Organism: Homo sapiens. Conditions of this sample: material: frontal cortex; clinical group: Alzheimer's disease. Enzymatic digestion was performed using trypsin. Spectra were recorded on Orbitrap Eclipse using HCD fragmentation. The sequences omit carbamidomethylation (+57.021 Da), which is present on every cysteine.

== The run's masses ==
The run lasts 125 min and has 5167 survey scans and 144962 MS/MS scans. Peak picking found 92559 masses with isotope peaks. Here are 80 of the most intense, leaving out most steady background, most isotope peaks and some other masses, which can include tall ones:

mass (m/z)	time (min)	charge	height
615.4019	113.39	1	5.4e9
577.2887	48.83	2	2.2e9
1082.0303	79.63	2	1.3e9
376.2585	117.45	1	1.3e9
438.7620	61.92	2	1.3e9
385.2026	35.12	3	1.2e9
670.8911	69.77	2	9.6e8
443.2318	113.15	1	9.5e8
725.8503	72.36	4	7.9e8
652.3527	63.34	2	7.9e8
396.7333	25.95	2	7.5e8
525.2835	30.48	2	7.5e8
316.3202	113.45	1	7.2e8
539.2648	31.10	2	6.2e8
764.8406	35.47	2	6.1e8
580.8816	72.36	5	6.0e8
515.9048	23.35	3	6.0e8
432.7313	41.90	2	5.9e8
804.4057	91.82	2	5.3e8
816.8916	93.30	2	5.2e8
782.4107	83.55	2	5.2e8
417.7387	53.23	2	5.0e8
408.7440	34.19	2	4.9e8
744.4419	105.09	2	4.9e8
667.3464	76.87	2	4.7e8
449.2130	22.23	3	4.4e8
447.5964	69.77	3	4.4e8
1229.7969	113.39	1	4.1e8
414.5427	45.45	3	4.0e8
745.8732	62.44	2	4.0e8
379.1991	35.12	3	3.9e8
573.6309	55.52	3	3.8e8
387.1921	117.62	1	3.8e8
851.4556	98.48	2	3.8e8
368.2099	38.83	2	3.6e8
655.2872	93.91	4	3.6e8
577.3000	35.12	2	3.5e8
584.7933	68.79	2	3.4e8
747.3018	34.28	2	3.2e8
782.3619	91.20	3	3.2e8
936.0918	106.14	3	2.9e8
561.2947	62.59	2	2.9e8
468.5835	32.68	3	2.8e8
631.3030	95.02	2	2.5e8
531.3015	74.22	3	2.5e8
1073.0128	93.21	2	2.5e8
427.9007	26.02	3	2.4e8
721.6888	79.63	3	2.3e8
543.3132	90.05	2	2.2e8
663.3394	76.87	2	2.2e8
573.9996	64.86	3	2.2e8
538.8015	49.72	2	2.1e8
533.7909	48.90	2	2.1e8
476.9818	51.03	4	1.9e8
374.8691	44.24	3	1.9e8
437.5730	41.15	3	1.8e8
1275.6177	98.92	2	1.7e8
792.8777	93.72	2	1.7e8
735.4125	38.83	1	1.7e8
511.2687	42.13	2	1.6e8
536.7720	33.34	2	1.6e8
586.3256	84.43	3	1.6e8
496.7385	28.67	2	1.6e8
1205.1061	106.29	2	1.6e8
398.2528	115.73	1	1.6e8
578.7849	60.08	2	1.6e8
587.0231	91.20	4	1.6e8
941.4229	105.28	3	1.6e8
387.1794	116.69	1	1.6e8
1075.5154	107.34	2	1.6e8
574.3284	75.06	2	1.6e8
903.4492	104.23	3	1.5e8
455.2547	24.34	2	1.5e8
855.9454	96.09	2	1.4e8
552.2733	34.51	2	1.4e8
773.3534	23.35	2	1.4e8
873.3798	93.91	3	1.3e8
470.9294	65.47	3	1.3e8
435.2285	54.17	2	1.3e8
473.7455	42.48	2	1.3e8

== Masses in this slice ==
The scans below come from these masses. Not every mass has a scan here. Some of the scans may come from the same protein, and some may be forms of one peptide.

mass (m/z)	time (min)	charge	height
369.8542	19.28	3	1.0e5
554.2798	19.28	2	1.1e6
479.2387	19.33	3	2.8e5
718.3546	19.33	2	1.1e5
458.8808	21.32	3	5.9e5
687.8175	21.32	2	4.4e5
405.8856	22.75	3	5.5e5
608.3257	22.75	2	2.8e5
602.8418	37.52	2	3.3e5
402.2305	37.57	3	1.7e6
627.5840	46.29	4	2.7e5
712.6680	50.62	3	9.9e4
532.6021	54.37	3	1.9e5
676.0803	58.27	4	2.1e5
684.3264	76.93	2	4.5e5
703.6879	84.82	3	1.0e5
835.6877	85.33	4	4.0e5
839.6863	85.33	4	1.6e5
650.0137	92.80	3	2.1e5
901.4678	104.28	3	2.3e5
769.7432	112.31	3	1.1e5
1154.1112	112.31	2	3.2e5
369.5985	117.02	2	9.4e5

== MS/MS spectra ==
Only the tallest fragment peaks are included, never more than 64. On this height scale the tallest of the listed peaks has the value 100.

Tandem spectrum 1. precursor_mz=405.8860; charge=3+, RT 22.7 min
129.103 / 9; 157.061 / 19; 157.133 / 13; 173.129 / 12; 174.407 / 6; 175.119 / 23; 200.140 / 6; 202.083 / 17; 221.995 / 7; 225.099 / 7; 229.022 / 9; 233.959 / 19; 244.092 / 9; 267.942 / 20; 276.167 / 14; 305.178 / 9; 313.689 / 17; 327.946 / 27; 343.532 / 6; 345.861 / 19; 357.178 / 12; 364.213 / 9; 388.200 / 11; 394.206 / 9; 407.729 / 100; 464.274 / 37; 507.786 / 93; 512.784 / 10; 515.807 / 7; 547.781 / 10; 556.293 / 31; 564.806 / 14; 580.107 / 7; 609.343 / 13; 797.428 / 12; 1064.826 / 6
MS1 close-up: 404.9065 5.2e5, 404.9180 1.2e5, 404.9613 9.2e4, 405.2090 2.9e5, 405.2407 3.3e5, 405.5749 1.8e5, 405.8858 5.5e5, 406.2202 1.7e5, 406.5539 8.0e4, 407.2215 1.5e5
Candidate: SNSLSTPRPTR
Assignment confidence: secure, 99%
Lower-ranked matches: none close
Matched peaks: y1+ at 175.119 | y2+ at 276.167 | y5++ at 313.689 | y6++ at 364.213 | y7++ at 407.729 | y8++ at 464.274 | y9++ at 507.786 | y10++ at 564.806 | b2+ at 202.083 | y5-NH3+ at 609.343 | y5-NH3++ at 305.178 | y7-NH3+ at 797.428 | y10-NH3++ at 556.293

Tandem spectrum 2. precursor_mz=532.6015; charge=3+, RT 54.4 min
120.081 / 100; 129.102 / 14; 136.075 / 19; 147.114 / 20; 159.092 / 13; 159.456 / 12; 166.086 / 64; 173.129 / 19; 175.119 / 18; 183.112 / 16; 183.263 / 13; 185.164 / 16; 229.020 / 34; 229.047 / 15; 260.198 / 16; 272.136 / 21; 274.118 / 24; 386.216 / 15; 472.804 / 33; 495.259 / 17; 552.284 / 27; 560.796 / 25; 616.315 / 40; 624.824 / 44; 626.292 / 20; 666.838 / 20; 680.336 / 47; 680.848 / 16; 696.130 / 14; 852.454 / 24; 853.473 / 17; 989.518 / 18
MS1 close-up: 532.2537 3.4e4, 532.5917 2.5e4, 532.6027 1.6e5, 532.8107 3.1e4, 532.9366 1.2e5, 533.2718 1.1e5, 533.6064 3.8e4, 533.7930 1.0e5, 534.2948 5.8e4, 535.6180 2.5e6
Candidate: RDPQELLHNQQAF
Assignment confidence: secure, 99%
Lower-ranked matches: none close
Matched peaks: y1+ at 166.086 | b2+ at 272.136 | b5+ at 626.292 | b7+ at 852.454 | b8+ at 989.518 | b8++ at 495.259 | b9++ at 552.284 | b10++ at 616.315 | b11++ at 680.336 | imm F at 120.081

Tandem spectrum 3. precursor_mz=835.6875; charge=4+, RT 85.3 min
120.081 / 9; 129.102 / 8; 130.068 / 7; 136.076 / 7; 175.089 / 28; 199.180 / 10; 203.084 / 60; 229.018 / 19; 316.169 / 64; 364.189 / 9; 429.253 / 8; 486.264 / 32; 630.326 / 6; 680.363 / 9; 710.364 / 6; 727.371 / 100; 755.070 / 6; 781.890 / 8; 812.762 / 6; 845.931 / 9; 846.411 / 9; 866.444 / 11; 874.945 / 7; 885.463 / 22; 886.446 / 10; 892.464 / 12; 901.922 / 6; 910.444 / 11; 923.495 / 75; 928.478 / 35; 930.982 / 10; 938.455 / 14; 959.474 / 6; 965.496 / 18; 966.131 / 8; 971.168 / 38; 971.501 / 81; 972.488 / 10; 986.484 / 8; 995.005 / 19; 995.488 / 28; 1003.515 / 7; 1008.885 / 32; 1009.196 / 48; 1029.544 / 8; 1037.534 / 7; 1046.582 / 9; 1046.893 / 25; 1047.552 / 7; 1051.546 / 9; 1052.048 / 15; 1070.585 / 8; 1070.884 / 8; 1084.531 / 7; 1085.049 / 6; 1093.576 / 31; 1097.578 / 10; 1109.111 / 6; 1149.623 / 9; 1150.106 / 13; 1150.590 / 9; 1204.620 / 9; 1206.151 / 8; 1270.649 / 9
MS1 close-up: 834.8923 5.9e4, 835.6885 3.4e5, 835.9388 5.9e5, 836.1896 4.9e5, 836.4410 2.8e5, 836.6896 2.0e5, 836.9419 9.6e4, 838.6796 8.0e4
Candidate: MALLQEFASRPLGAAPQAEHQGLPVPGSPGGQK
Assignment confidence: probable, 90%
Lower-ranked matches: none close
Matched peaks: y5+ at 486.264 | y7+ at 630.326 | y8+ at 727.371 | y8++ at 364.189 | y10+ at 923.495 | y18++ at 892.464 | y25+++ at 812.762 | y27+++ at 885.463 | y28+++ at 928.478 | y29+++ at 971.168 | b2+ at 203.084 | b3+ at 316.169 | b4+ at 429.253 | b30+++ at 1003.515 | y1-H2O+ at 129.102 | y13-NH3+ at 1204.620 | b8-H2O+ at 886.446 | a2+ at 175.089 | imm F at 120.081 | y29+++ isotope at 971.501

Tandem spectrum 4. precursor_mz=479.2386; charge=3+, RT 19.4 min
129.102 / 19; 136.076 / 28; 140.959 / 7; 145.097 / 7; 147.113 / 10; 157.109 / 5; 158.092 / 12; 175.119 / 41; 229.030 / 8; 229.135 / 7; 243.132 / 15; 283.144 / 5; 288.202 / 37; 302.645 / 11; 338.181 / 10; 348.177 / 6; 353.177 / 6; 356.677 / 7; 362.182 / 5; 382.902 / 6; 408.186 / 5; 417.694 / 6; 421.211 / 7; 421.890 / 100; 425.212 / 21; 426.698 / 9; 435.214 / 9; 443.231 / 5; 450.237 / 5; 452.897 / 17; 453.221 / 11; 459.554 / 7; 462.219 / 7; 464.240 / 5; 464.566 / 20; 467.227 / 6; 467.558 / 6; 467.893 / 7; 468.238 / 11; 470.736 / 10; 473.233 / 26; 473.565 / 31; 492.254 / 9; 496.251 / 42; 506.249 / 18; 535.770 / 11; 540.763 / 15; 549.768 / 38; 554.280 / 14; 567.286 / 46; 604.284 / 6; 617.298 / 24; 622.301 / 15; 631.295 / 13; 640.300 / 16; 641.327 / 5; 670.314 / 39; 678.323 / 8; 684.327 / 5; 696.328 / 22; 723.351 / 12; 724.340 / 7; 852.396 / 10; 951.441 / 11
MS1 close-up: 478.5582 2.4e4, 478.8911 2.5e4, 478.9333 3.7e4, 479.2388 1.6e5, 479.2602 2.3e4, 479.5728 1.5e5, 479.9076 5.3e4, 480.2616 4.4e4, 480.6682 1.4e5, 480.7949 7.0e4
Candidate: GDRRPGTEAASYR
Assignment confidence: secure, 99%
Lower-ranked matches: none close
Matched peaks: y1+ at 175.119 | y2+ at 338.181 | y3+ at 425.212 | y4+ at 496.251 | y5+ at 567.286 | y6+ at 696.328 | y9+ at 951.441 | y10++ at 554.280 | y11+++ at 421.890 | b4++ at 243.132 | b8++ at 435.214 | b9++ at 470.736 | b10++ at 506.249 | b11++ at 549.768 | b12++ at 631.295 | y1-H2O+ at 157.109 | y1-NH3+ at 158.092 | y3-NH3+ at 408.186 | y6-H2O+ at 678.323 | y9-H2O++ at 467.227 | b4-NH3+ at 468.238 | b5-NH3++ at 283.144 | b6-NH3+ at 622.301 | b7-NH3+ at 723.351 | b7-NH3++ at 362.182 | b8-NH3+ at 852.396 | b8-NH3++ at 426.698 | b9-NH3++ at 462.219 | b11-H2O++ at 540.763 | parent-H2O+++ at 473.233 | parent-NH3+++ at 473.565 | imm Y at 136.076

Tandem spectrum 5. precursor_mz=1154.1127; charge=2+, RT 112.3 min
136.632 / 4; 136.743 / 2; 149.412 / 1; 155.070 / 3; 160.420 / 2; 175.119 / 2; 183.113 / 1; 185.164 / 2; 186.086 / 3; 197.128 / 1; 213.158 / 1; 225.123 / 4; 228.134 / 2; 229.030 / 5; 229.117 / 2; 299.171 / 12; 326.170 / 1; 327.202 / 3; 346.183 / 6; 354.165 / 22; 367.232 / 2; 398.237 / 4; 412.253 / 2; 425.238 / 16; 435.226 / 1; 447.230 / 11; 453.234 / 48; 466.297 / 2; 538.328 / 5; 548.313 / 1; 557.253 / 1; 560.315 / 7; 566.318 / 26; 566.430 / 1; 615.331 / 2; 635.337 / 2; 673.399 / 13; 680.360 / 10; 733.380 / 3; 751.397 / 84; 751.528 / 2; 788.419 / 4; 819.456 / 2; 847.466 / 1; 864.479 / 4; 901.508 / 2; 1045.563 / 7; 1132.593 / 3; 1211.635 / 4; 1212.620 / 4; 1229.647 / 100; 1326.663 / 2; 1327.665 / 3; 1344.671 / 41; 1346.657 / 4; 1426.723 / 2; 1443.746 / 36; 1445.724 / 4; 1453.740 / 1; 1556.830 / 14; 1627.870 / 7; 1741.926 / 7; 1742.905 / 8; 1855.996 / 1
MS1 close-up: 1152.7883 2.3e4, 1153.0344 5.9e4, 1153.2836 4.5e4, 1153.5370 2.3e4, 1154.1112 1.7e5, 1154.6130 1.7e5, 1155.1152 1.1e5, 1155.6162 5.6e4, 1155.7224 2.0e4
Candidate: [Gln->pyro-Glu]-QLEVINAIVDPSGSLDLLTGNR
Assignment confidence: secure, 99%
Lower-ranked matches: none close
Matched peaks: y1+ at 175.119 | y3+ at 346.183 | y4+ at 447.230 | y5+ at 560.315 | y6+ at 673.399 | y7+ at 788.419 | y8+ at 901.508 | y10+ at 1045.563 | y11+ at 1132.593 | y12+ at 1229.647 | y12++ at 615.331 | y13+ at 1344.671 | y14+ at 1443.746 | y15+ at 1556.830 | y16+ at 1627.870 | b2+ at 225.123 | b3+ at 354.165 | b4+ at 453.234 | b5+ at 566.318 | b6+ at 680.360 | b7+ at 751.397 | b8+ at 864.479 | y12-H2O+ at 1211.635 | y12-NH3+ at 1212.620 | y13-H2O+ at 1326.663 | y14-NH3+ at 1426.723 | b4-H2O+ at 435.226 | b7-H2O+ at 733.380 | a2+ at 197.128 | a3+ at 326.170 | a4+ at 425.238 | internal VI-CO at 185.164 | internal NA at 186.086 | internal VI at 213.158 | internal IN at 228.134 | internal EV at 229.117 | internal INA at 299.171 | internal VIN at 327.202 | internal VINA at 398.237 | internal INAI at 412.253 | internal PSGSLD at 557.253 | y13-H2O+ isotope at 1327.665

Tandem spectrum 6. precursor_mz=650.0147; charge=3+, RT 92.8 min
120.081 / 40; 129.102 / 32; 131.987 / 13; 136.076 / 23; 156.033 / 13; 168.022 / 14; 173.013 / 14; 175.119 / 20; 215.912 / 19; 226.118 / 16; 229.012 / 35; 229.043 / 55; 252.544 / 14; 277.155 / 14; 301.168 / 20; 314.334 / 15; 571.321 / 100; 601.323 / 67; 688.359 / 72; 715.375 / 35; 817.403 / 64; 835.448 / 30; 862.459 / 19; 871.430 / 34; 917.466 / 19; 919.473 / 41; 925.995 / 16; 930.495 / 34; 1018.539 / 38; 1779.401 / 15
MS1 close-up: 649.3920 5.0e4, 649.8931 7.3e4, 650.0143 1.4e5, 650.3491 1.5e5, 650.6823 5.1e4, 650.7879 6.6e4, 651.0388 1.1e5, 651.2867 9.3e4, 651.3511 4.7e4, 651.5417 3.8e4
Candidate: KMIDQVFGVLESPELSR
Assignment confidence: probable, 90%
Lower-ranked matches: none close
Matched peaks: y1+ at 175.119 | y5+ at 601.323 | y5++ at 301.168 | y6+ at 688.359 | y7+ at 817.403 | y8+ at 930.495 | b6+ at 715.375 | b7+ at 862.459 | b8+ at 919.473 | b9+ at 1018.539 | imm F at 120.081

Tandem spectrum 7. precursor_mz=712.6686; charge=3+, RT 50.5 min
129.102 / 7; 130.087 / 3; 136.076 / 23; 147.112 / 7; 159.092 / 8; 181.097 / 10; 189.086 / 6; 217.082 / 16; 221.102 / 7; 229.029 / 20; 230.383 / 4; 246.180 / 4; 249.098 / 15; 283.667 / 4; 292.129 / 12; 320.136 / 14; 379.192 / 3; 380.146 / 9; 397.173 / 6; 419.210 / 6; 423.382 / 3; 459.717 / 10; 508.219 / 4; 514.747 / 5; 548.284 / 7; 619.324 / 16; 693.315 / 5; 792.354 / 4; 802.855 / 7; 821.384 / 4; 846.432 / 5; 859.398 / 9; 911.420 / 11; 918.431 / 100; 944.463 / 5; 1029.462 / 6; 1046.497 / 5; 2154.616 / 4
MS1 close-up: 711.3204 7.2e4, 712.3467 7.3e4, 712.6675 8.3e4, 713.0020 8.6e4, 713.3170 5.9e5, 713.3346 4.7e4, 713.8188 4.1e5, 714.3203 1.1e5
Candidate: [Gln->pyro-Glu]-QHAVINYDQDRDEHWVK
Assignment confidence: probable, 90%
Lower-ranked matches: none close
Matched peaks: y1+ at 147.112 | y2+ at 246.180 | y12++ at 802.855 | y13++ at 859.398 | y15++ at 944.463 | b2+ at 249.098 | b3+ at 320.136 | b4+ at 419.210 | y1-H2O+ at 129.102 | y1-NH3+ at 130.087 | b7-NH3+ at 792.354 | a2+ at 221.102 | imm Y at 136.076 | imm W at 159.092

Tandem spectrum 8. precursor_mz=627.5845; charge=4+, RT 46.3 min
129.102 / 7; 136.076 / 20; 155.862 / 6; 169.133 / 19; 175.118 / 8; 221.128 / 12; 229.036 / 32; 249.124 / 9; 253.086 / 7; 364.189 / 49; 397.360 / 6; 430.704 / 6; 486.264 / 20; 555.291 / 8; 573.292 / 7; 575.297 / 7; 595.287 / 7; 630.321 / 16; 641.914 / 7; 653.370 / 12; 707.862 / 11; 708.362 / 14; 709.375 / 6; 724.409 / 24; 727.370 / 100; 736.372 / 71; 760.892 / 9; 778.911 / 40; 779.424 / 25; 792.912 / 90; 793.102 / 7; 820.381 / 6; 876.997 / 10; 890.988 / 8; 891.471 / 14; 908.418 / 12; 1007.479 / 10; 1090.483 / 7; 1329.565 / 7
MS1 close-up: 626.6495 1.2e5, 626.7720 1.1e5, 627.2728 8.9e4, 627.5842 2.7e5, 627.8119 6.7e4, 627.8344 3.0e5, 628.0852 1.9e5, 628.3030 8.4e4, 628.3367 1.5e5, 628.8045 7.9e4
Relative to scan 3, the neutral mass is about 832.41 Da lighter. Recurring here: that scan's y5+, y7+, y8+ and y8++.
Candidate: ASRPLGAAPQAEHQGLPVPGSPGGQK
Assignment confidence: probable, 90%
Lower-ranked matches: none close
Matched peaks: y5+ at 486.264 | y6+ at 573.292 | y7+ at 630.321 | y8+ at 727.370 | y8++ at 364.189 | b7+ at 653.370 | b8+ at 724.409 | b12++ at 575.297 | b14++ at 707.862 | b15++ at 736.372 | b16++ at 792.912 | y1-H2O+ at 129.102 | y6-H2O+ at 555.291 | b14++ isotope at 708.362

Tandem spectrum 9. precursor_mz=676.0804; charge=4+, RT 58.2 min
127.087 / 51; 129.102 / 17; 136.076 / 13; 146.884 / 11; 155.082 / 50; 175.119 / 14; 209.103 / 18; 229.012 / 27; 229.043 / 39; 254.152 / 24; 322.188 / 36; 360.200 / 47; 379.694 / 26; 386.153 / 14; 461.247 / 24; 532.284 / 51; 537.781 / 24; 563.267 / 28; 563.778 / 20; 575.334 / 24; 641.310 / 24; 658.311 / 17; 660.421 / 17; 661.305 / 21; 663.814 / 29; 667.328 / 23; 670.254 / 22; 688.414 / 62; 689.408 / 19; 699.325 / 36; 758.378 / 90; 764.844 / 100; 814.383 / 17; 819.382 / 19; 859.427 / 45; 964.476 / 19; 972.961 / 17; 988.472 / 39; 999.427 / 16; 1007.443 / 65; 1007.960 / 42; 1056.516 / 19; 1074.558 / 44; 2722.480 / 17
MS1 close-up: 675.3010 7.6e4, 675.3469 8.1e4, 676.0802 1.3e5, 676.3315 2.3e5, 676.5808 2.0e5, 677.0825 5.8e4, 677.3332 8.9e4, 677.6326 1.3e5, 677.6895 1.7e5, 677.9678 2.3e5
Candidate: GPVLAHLPSSDVMASNHETPEATGAGR
Assignment confidence: secure, 99%
Lower-ranked matches: none close
Matched peaks: y1+ at 175.119 | y4+ at 360.200 | y5+ at 461.247 | y6+ at 532.284 | y8+ at 758.378 | y8++ at 379.694 | y9+ at 859.427 | y10+ at 988.472 | y11++ at 563.267 | y13++ at 663.814 | y14++ at 699.325 | y15++ at 764.844 | y16++ at 814.383 | y20++ at 1007.443 | b2+ at 155.082 | b3+ at 254.152 | b6+ at 575.334 | b7+ at 688.414 | b11+ at 1074.558 | b11++ at 537.781 | a2+ at 127.087 | a7+ at 660.421 | internal AH at 209.103 | internal LAH at 322.188

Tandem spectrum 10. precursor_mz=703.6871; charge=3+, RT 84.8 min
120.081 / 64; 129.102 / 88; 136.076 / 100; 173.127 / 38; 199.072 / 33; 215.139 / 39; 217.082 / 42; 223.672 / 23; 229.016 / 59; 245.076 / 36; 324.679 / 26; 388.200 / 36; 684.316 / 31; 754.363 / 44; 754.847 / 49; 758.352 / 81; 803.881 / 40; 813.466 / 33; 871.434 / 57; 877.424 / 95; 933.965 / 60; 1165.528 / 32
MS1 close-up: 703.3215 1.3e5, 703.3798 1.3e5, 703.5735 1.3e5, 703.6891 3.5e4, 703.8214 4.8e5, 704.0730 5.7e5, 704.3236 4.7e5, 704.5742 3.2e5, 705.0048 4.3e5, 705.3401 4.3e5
Candidate: ELIFVGREECELMLQSR
Assignment confidence: probable, 90%
Lower-ranked matches: none close
Matched peaks: y9+ at 1165.528 | y12++ at 754.363 | y14++ at 877.424 | y15++ at 933.965 | b13++ at 803.881 | a2+ at 215.139 | imm F at 120.081

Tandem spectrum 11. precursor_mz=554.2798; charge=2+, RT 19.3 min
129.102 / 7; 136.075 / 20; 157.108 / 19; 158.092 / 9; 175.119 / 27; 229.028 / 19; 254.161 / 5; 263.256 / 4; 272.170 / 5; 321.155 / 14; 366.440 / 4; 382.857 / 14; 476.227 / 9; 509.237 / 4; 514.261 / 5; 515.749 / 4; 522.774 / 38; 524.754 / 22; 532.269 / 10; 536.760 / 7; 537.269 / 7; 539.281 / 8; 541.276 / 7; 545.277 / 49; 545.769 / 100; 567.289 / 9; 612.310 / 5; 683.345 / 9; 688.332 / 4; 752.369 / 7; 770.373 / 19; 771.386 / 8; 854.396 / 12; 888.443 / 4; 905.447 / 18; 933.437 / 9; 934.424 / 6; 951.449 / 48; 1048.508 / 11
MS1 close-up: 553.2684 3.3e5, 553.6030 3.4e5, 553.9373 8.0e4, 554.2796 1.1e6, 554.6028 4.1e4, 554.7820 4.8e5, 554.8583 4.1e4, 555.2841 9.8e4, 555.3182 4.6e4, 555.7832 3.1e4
Against scan 4, the neutral mass is about 328.15 Da lighter. Recurring here: that scan's y1+, y5+ and y9+.
Candidate: RPGTEAASYR
Assignment confidence: secure, 99%
Lower-ranked matches: none close
Matched peaks: y1+ at 175.119 | y5+ at 567.289 | y8+ at 854.396 | y9+ at 951.449 | y9++ at 476.227 | b2+ at 254.161 | b5+ at 541.276 | b6+ at 612.310 | b7+ at 683.345 | b8+ at 770.373 | b9+ at 933.437 | y1-H2O+ at 157.108 | y1-NH3+ at 158.092 | y2-NH3+ at 321.155 | y9-NH3+ at 934.424 | b8-H2O+ at 752.369 | a9+ at 905.447 | parent-H2O++ at 545.277 | parent-NH3++ at 545.769 | imm Y at 136.075

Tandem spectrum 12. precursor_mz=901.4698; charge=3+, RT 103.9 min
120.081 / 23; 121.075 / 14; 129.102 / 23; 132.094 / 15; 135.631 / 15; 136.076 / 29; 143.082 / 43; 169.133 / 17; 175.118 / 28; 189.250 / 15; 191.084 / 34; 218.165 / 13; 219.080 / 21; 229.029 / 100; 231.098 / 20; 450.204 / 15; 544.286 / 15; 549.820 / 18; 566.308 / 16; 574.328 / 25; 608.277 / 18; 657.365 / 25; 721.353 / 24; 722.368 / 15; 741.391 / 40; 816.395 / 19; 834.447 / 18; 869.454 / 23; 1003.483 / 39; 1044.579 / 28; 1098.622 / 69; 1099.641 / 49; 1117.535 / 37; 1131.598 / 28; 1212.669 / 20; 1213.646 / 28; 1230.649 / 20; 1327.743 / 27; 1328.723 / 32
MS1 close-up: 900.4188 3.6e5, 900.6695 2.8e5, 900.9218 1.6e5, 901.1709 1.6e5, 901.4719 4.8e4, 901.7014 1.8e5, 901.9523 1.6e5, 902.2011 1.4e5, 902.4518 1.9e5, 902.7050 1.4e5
Candidate: NREEVIFDNLM[Oxidation]LNPVSQLSQAIR
Assignment confidence: probable, 90%
Lower-ranked matches: none close
Matched peaks: y1+ at 175.118 | y5+ at 574.328 | y10+ at 1098.622 | y10++ at 549.820 | y11+ at 1212.669 | b6+ at 741.391 | b8+ at 1003.483 | b9+ at 1117.535 | imm F at 120.081

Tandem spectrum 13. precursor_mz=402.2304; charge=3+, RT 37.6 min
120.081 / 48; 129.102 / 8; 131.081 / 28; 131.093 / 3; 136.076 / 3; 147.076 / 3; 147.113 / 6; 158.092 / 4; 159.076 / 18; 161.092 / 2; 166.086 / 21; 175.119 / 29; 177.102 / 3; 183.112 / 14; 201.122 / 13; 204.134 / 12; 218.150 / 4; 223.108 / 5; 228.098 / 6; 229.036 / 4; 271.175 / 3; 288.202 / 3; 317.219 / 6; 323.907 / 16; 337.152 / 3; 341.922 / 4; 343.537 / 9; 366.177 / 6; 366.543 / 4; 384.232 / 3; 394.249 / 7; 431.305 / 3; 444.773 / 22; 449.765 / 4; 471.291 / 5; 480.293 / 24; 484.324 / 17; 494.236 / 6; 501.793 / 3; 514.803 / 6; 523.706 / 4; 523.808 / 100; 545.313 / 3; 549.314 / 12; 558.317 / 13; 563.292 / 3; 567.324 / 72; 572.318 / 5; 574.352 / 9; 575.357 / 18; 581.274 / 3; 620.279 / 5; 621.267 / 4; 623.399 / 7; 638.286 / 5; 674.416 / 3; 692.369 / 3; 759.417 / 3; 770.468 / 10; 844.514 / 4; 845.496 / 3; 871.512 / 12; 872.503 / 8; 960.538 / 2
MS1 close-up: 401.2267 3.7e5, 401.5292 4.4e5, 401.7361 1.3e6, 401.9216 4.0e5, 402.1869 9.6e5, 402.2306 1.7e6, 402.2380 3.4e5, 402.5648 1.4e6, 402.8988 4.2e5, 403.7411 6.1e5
Candidate: ASSATFRPVIR
Assignment confidence: secure, 99%
Lower-ranked matches: none close
Matched peaks: y1+ at 175.119 | y2+ at 288.202 | y4+ at 484.324 | y6++ at 394.249 | y7++ at 444.773 | y8++ at 480.293 | y9++ at 523.808 | y10++ at 567.324 | b2+ at 159.076 | y1-NH3+ at 158.092 | y2-NH3+ at 271.175 | y5-NH3+ at 623.399 | y6-NH3+ at 770.468 | y7-NH3+ at 871.512 | y8-H2O++ at 471.291 | y9-H2O++ at 514.803 | y10-H2O++ at 558.317 | b3-H2O+ at 228.098 | a2+ at 131.081 | imm F at 120.081

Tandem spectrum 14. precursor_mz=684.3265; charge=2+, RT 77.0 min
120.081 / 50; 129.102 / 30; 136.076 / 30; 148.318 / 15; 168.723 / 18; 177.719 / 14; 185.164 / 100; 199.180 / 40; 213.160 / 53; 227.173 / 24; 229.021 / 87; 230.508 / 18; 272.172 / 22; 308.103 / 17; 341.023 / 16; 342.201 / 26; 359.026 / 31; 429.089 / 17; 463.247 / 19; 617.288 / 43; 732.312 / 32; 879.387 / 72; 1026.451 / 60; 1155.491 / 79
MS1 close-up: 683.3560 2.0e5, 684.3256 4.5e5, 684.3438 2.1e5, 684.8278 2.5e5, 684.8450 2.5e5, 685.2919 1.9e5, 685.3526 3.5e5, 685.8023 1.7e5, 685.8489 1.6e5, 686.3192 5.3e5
Candidate: VIEFFDEDTPR
Assignment confidence: secure, 99%
Lower-ranked matches: none close
Matched peaks: y2+ at 272.172 | y5+ at 617.288 | y6+ at 732.312 | y7+ at 879.387 | y8+ at 1026.451 | y9+ at 1155.491 | b2+ at 213.160 | b3+ at 342.201 | a2+ at 185.164 | imm F at 120.081

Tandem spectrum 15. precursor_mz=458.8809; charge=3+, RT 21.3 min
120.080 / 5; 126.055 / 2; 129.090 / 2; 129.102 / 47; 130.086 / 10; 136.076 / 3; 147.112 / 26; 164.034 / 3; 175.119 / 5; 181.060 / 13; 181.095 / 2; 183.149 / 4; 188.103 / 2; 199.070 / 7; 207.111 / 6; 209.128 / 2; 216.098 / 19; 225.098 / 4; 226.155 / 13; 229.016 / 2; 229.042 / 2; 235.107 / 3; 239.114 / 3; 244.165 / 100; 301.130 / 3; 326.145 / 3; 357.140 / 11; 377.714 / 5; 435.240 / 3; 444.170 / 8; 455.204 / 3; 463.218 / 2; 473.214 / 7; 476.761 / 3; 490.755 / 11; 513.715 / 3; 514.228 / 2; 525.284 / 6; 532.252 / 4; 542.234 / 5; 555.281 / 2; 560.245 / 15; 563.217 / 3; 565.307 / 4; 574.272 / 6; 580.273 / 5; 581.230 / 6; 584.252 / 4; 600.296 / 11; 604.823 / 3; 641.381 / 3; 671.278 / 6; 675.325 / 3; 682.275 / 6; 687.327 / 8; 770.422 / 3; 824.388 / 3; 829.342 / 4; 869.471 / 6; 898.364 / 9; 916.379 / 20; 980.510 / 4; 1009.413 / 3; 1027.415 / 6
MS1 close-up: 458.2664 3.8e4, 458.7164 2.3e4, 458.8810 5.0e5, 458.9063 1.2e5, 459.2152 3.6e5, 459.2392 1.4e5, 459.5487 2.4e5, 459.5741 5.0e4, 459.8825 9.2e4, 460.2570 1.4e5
Candidate: SQSFTHSPSGDPK
Assignment confidence: secure, 99%
Lower-ranked matches: none close
Matched peaks: y1+ at 147.112 | y2+ at 244.165 | y6+ at 600.296 | y7+ at 687.327 | y8+ at 824.388 | y9++ at 463.218 | y11++ at 580.273 | b2+ at 216.098 | y1-H2O+ at 129.102 | y1-NH3+ at 130.086 | y2-H2O+ at 226.155 | b2-NH3+ at 199.070 | b6-NH3+ at 671.278 | a2+ at 188.103 | internal THS at 326.145 | internal PSGD at 357.140 | internal SFTH at 473.214 | imm F at 120.080

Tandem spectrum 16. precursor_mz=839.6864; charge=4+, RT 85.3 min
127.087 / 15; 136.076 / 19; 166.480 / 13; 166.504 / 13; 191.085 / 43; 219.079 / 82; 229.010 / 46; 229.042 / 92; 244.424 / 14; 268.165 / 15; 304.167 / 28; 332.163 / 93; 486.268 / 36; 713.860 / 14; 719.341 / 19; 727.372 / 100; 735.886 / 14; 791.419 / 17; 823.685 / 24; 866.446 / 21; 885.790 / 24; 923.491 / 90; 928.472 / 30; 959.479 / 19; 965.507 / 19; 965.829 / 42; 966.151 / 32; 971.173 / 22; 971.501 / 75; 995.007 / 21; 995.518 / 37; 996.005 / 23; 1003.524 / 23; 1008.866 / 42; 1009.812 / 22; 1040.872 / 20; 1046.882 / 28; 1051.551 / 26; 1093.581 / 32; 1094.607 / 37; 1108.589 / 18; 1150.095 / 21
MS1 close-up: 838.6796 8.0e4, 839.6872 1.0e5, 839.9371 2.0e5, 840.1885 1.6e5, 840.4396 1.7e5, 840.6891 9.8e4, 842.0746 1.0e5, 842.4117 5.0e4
Against scan 3, the neutral mass is about 16.00 Da heavier. Shared peaks include that scan's y5+, y8+, y10+ and y29+++. Shifted by that mass, divided by the ion's charge: scan 3's b2+ to 219.079, b3+ to 332.163, b30+++ to 1008.866.
Candidate: M[Oxidation]ALLQEFASRPLGAAPQAEHQGLPVPGSPGGQK
Assignment confidence: probable, 90%
Lower-ranked matches: none close
Matched peaks: y5+ at 486.268 | y8+ at 727.372 | y10+ at 923.491 | y12+ at 1093.581 | y29+++ at 971.173 | b2+ at 219.079 | b3+ at 332.163 | b27+++ at 928.472 | b30+++ at 1008.866 | b3-CH4SO+ at 268.165 | a2+ at 191.085 | a3+ at 304.167 | parent-CH4SO++++ at 823.685

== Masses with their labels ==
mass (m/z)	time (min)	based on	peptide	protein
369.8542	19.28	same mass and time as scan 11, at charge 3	RPGTEAASYR	CEP170B
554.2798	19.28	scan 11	RPGTEAASYR	CEP170B
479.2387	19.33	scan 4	GDRRPGTEAASYR	CEP170B
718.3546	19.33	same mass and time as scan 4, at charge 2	GDRRPGTEAASYR	CEP170B
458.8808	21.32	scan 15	SQSFTHSPSGDPK	CEP170B
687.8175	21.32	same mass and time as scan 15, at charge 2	SQSFTHSPSGDPK	CEP170B
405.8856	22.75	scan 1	SNSLSTPRPTR	CEP170B
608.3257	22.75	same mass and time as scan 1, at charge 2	SNSLSTPRPTR	CEP170B
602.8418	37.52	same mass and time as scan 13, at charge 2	ASSATFRPVIR	CEP170B
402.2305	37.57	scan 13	ASSATFRPVIR	CEP170B
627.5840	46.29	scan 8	ASRPLGAAPQAEHQGLPVPGSPGGQK	CEP170B
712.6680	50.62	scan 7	[Gln->pyro-Glu]-QHAVINYDQDRDEHWVK	CEP170B
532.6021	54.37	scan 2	RDPQELLHNQQAF	CEP170B
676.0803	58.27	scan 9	GPVLAHLPSSDVMASNHETPEATGAGR	CEP170B
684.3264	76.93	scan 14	VIEFFDEDTPR	CEP170B
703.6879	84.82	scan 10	ELIFVGREECELMLQSR	CEP170B
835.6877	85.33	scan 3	MALLQEFASRPLGAAPQAEHQGLPVPGSPGGQK	CEP170B
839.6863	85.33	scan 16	M[Oxidation]ALLQEFASRPLGAAPQAEHQGLPVPGSPGGQK	CEP170B
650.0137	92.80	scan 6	KMIDQVFGVLESPELSR	CEP170B
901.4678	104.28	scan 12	NREEVIFDNLM[Oxidation]LNPVSQLSQAIR	CEP170B
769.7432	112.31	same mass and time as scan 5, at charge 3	[Gln->pyro-Glu]-QLEVINAIVDPSGSLDLLTGNR	CEP170B
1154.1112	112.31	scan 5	[Gln->pyro-Glu]-QLEVINAIVDPSGSLDLLTGNR	CEP170B
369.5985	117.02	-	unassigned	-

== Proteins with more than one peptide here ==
- Scans 1, 2, 3, 4, 5, 6, 7, 8, 9, 10, 11, 12, 13, 14, 15 and 16: 15 peptides of Centrosomal protein of 170 kDa protein B (CEP170B, Q9Y4F5). These scans cover residues 21-37, 42-58, 151-163, 392-415, 419-431, 586-613, 628-660, 1049-1075, 1112-1122, 1426-1448 and 1505-1526 of its 1589 residues.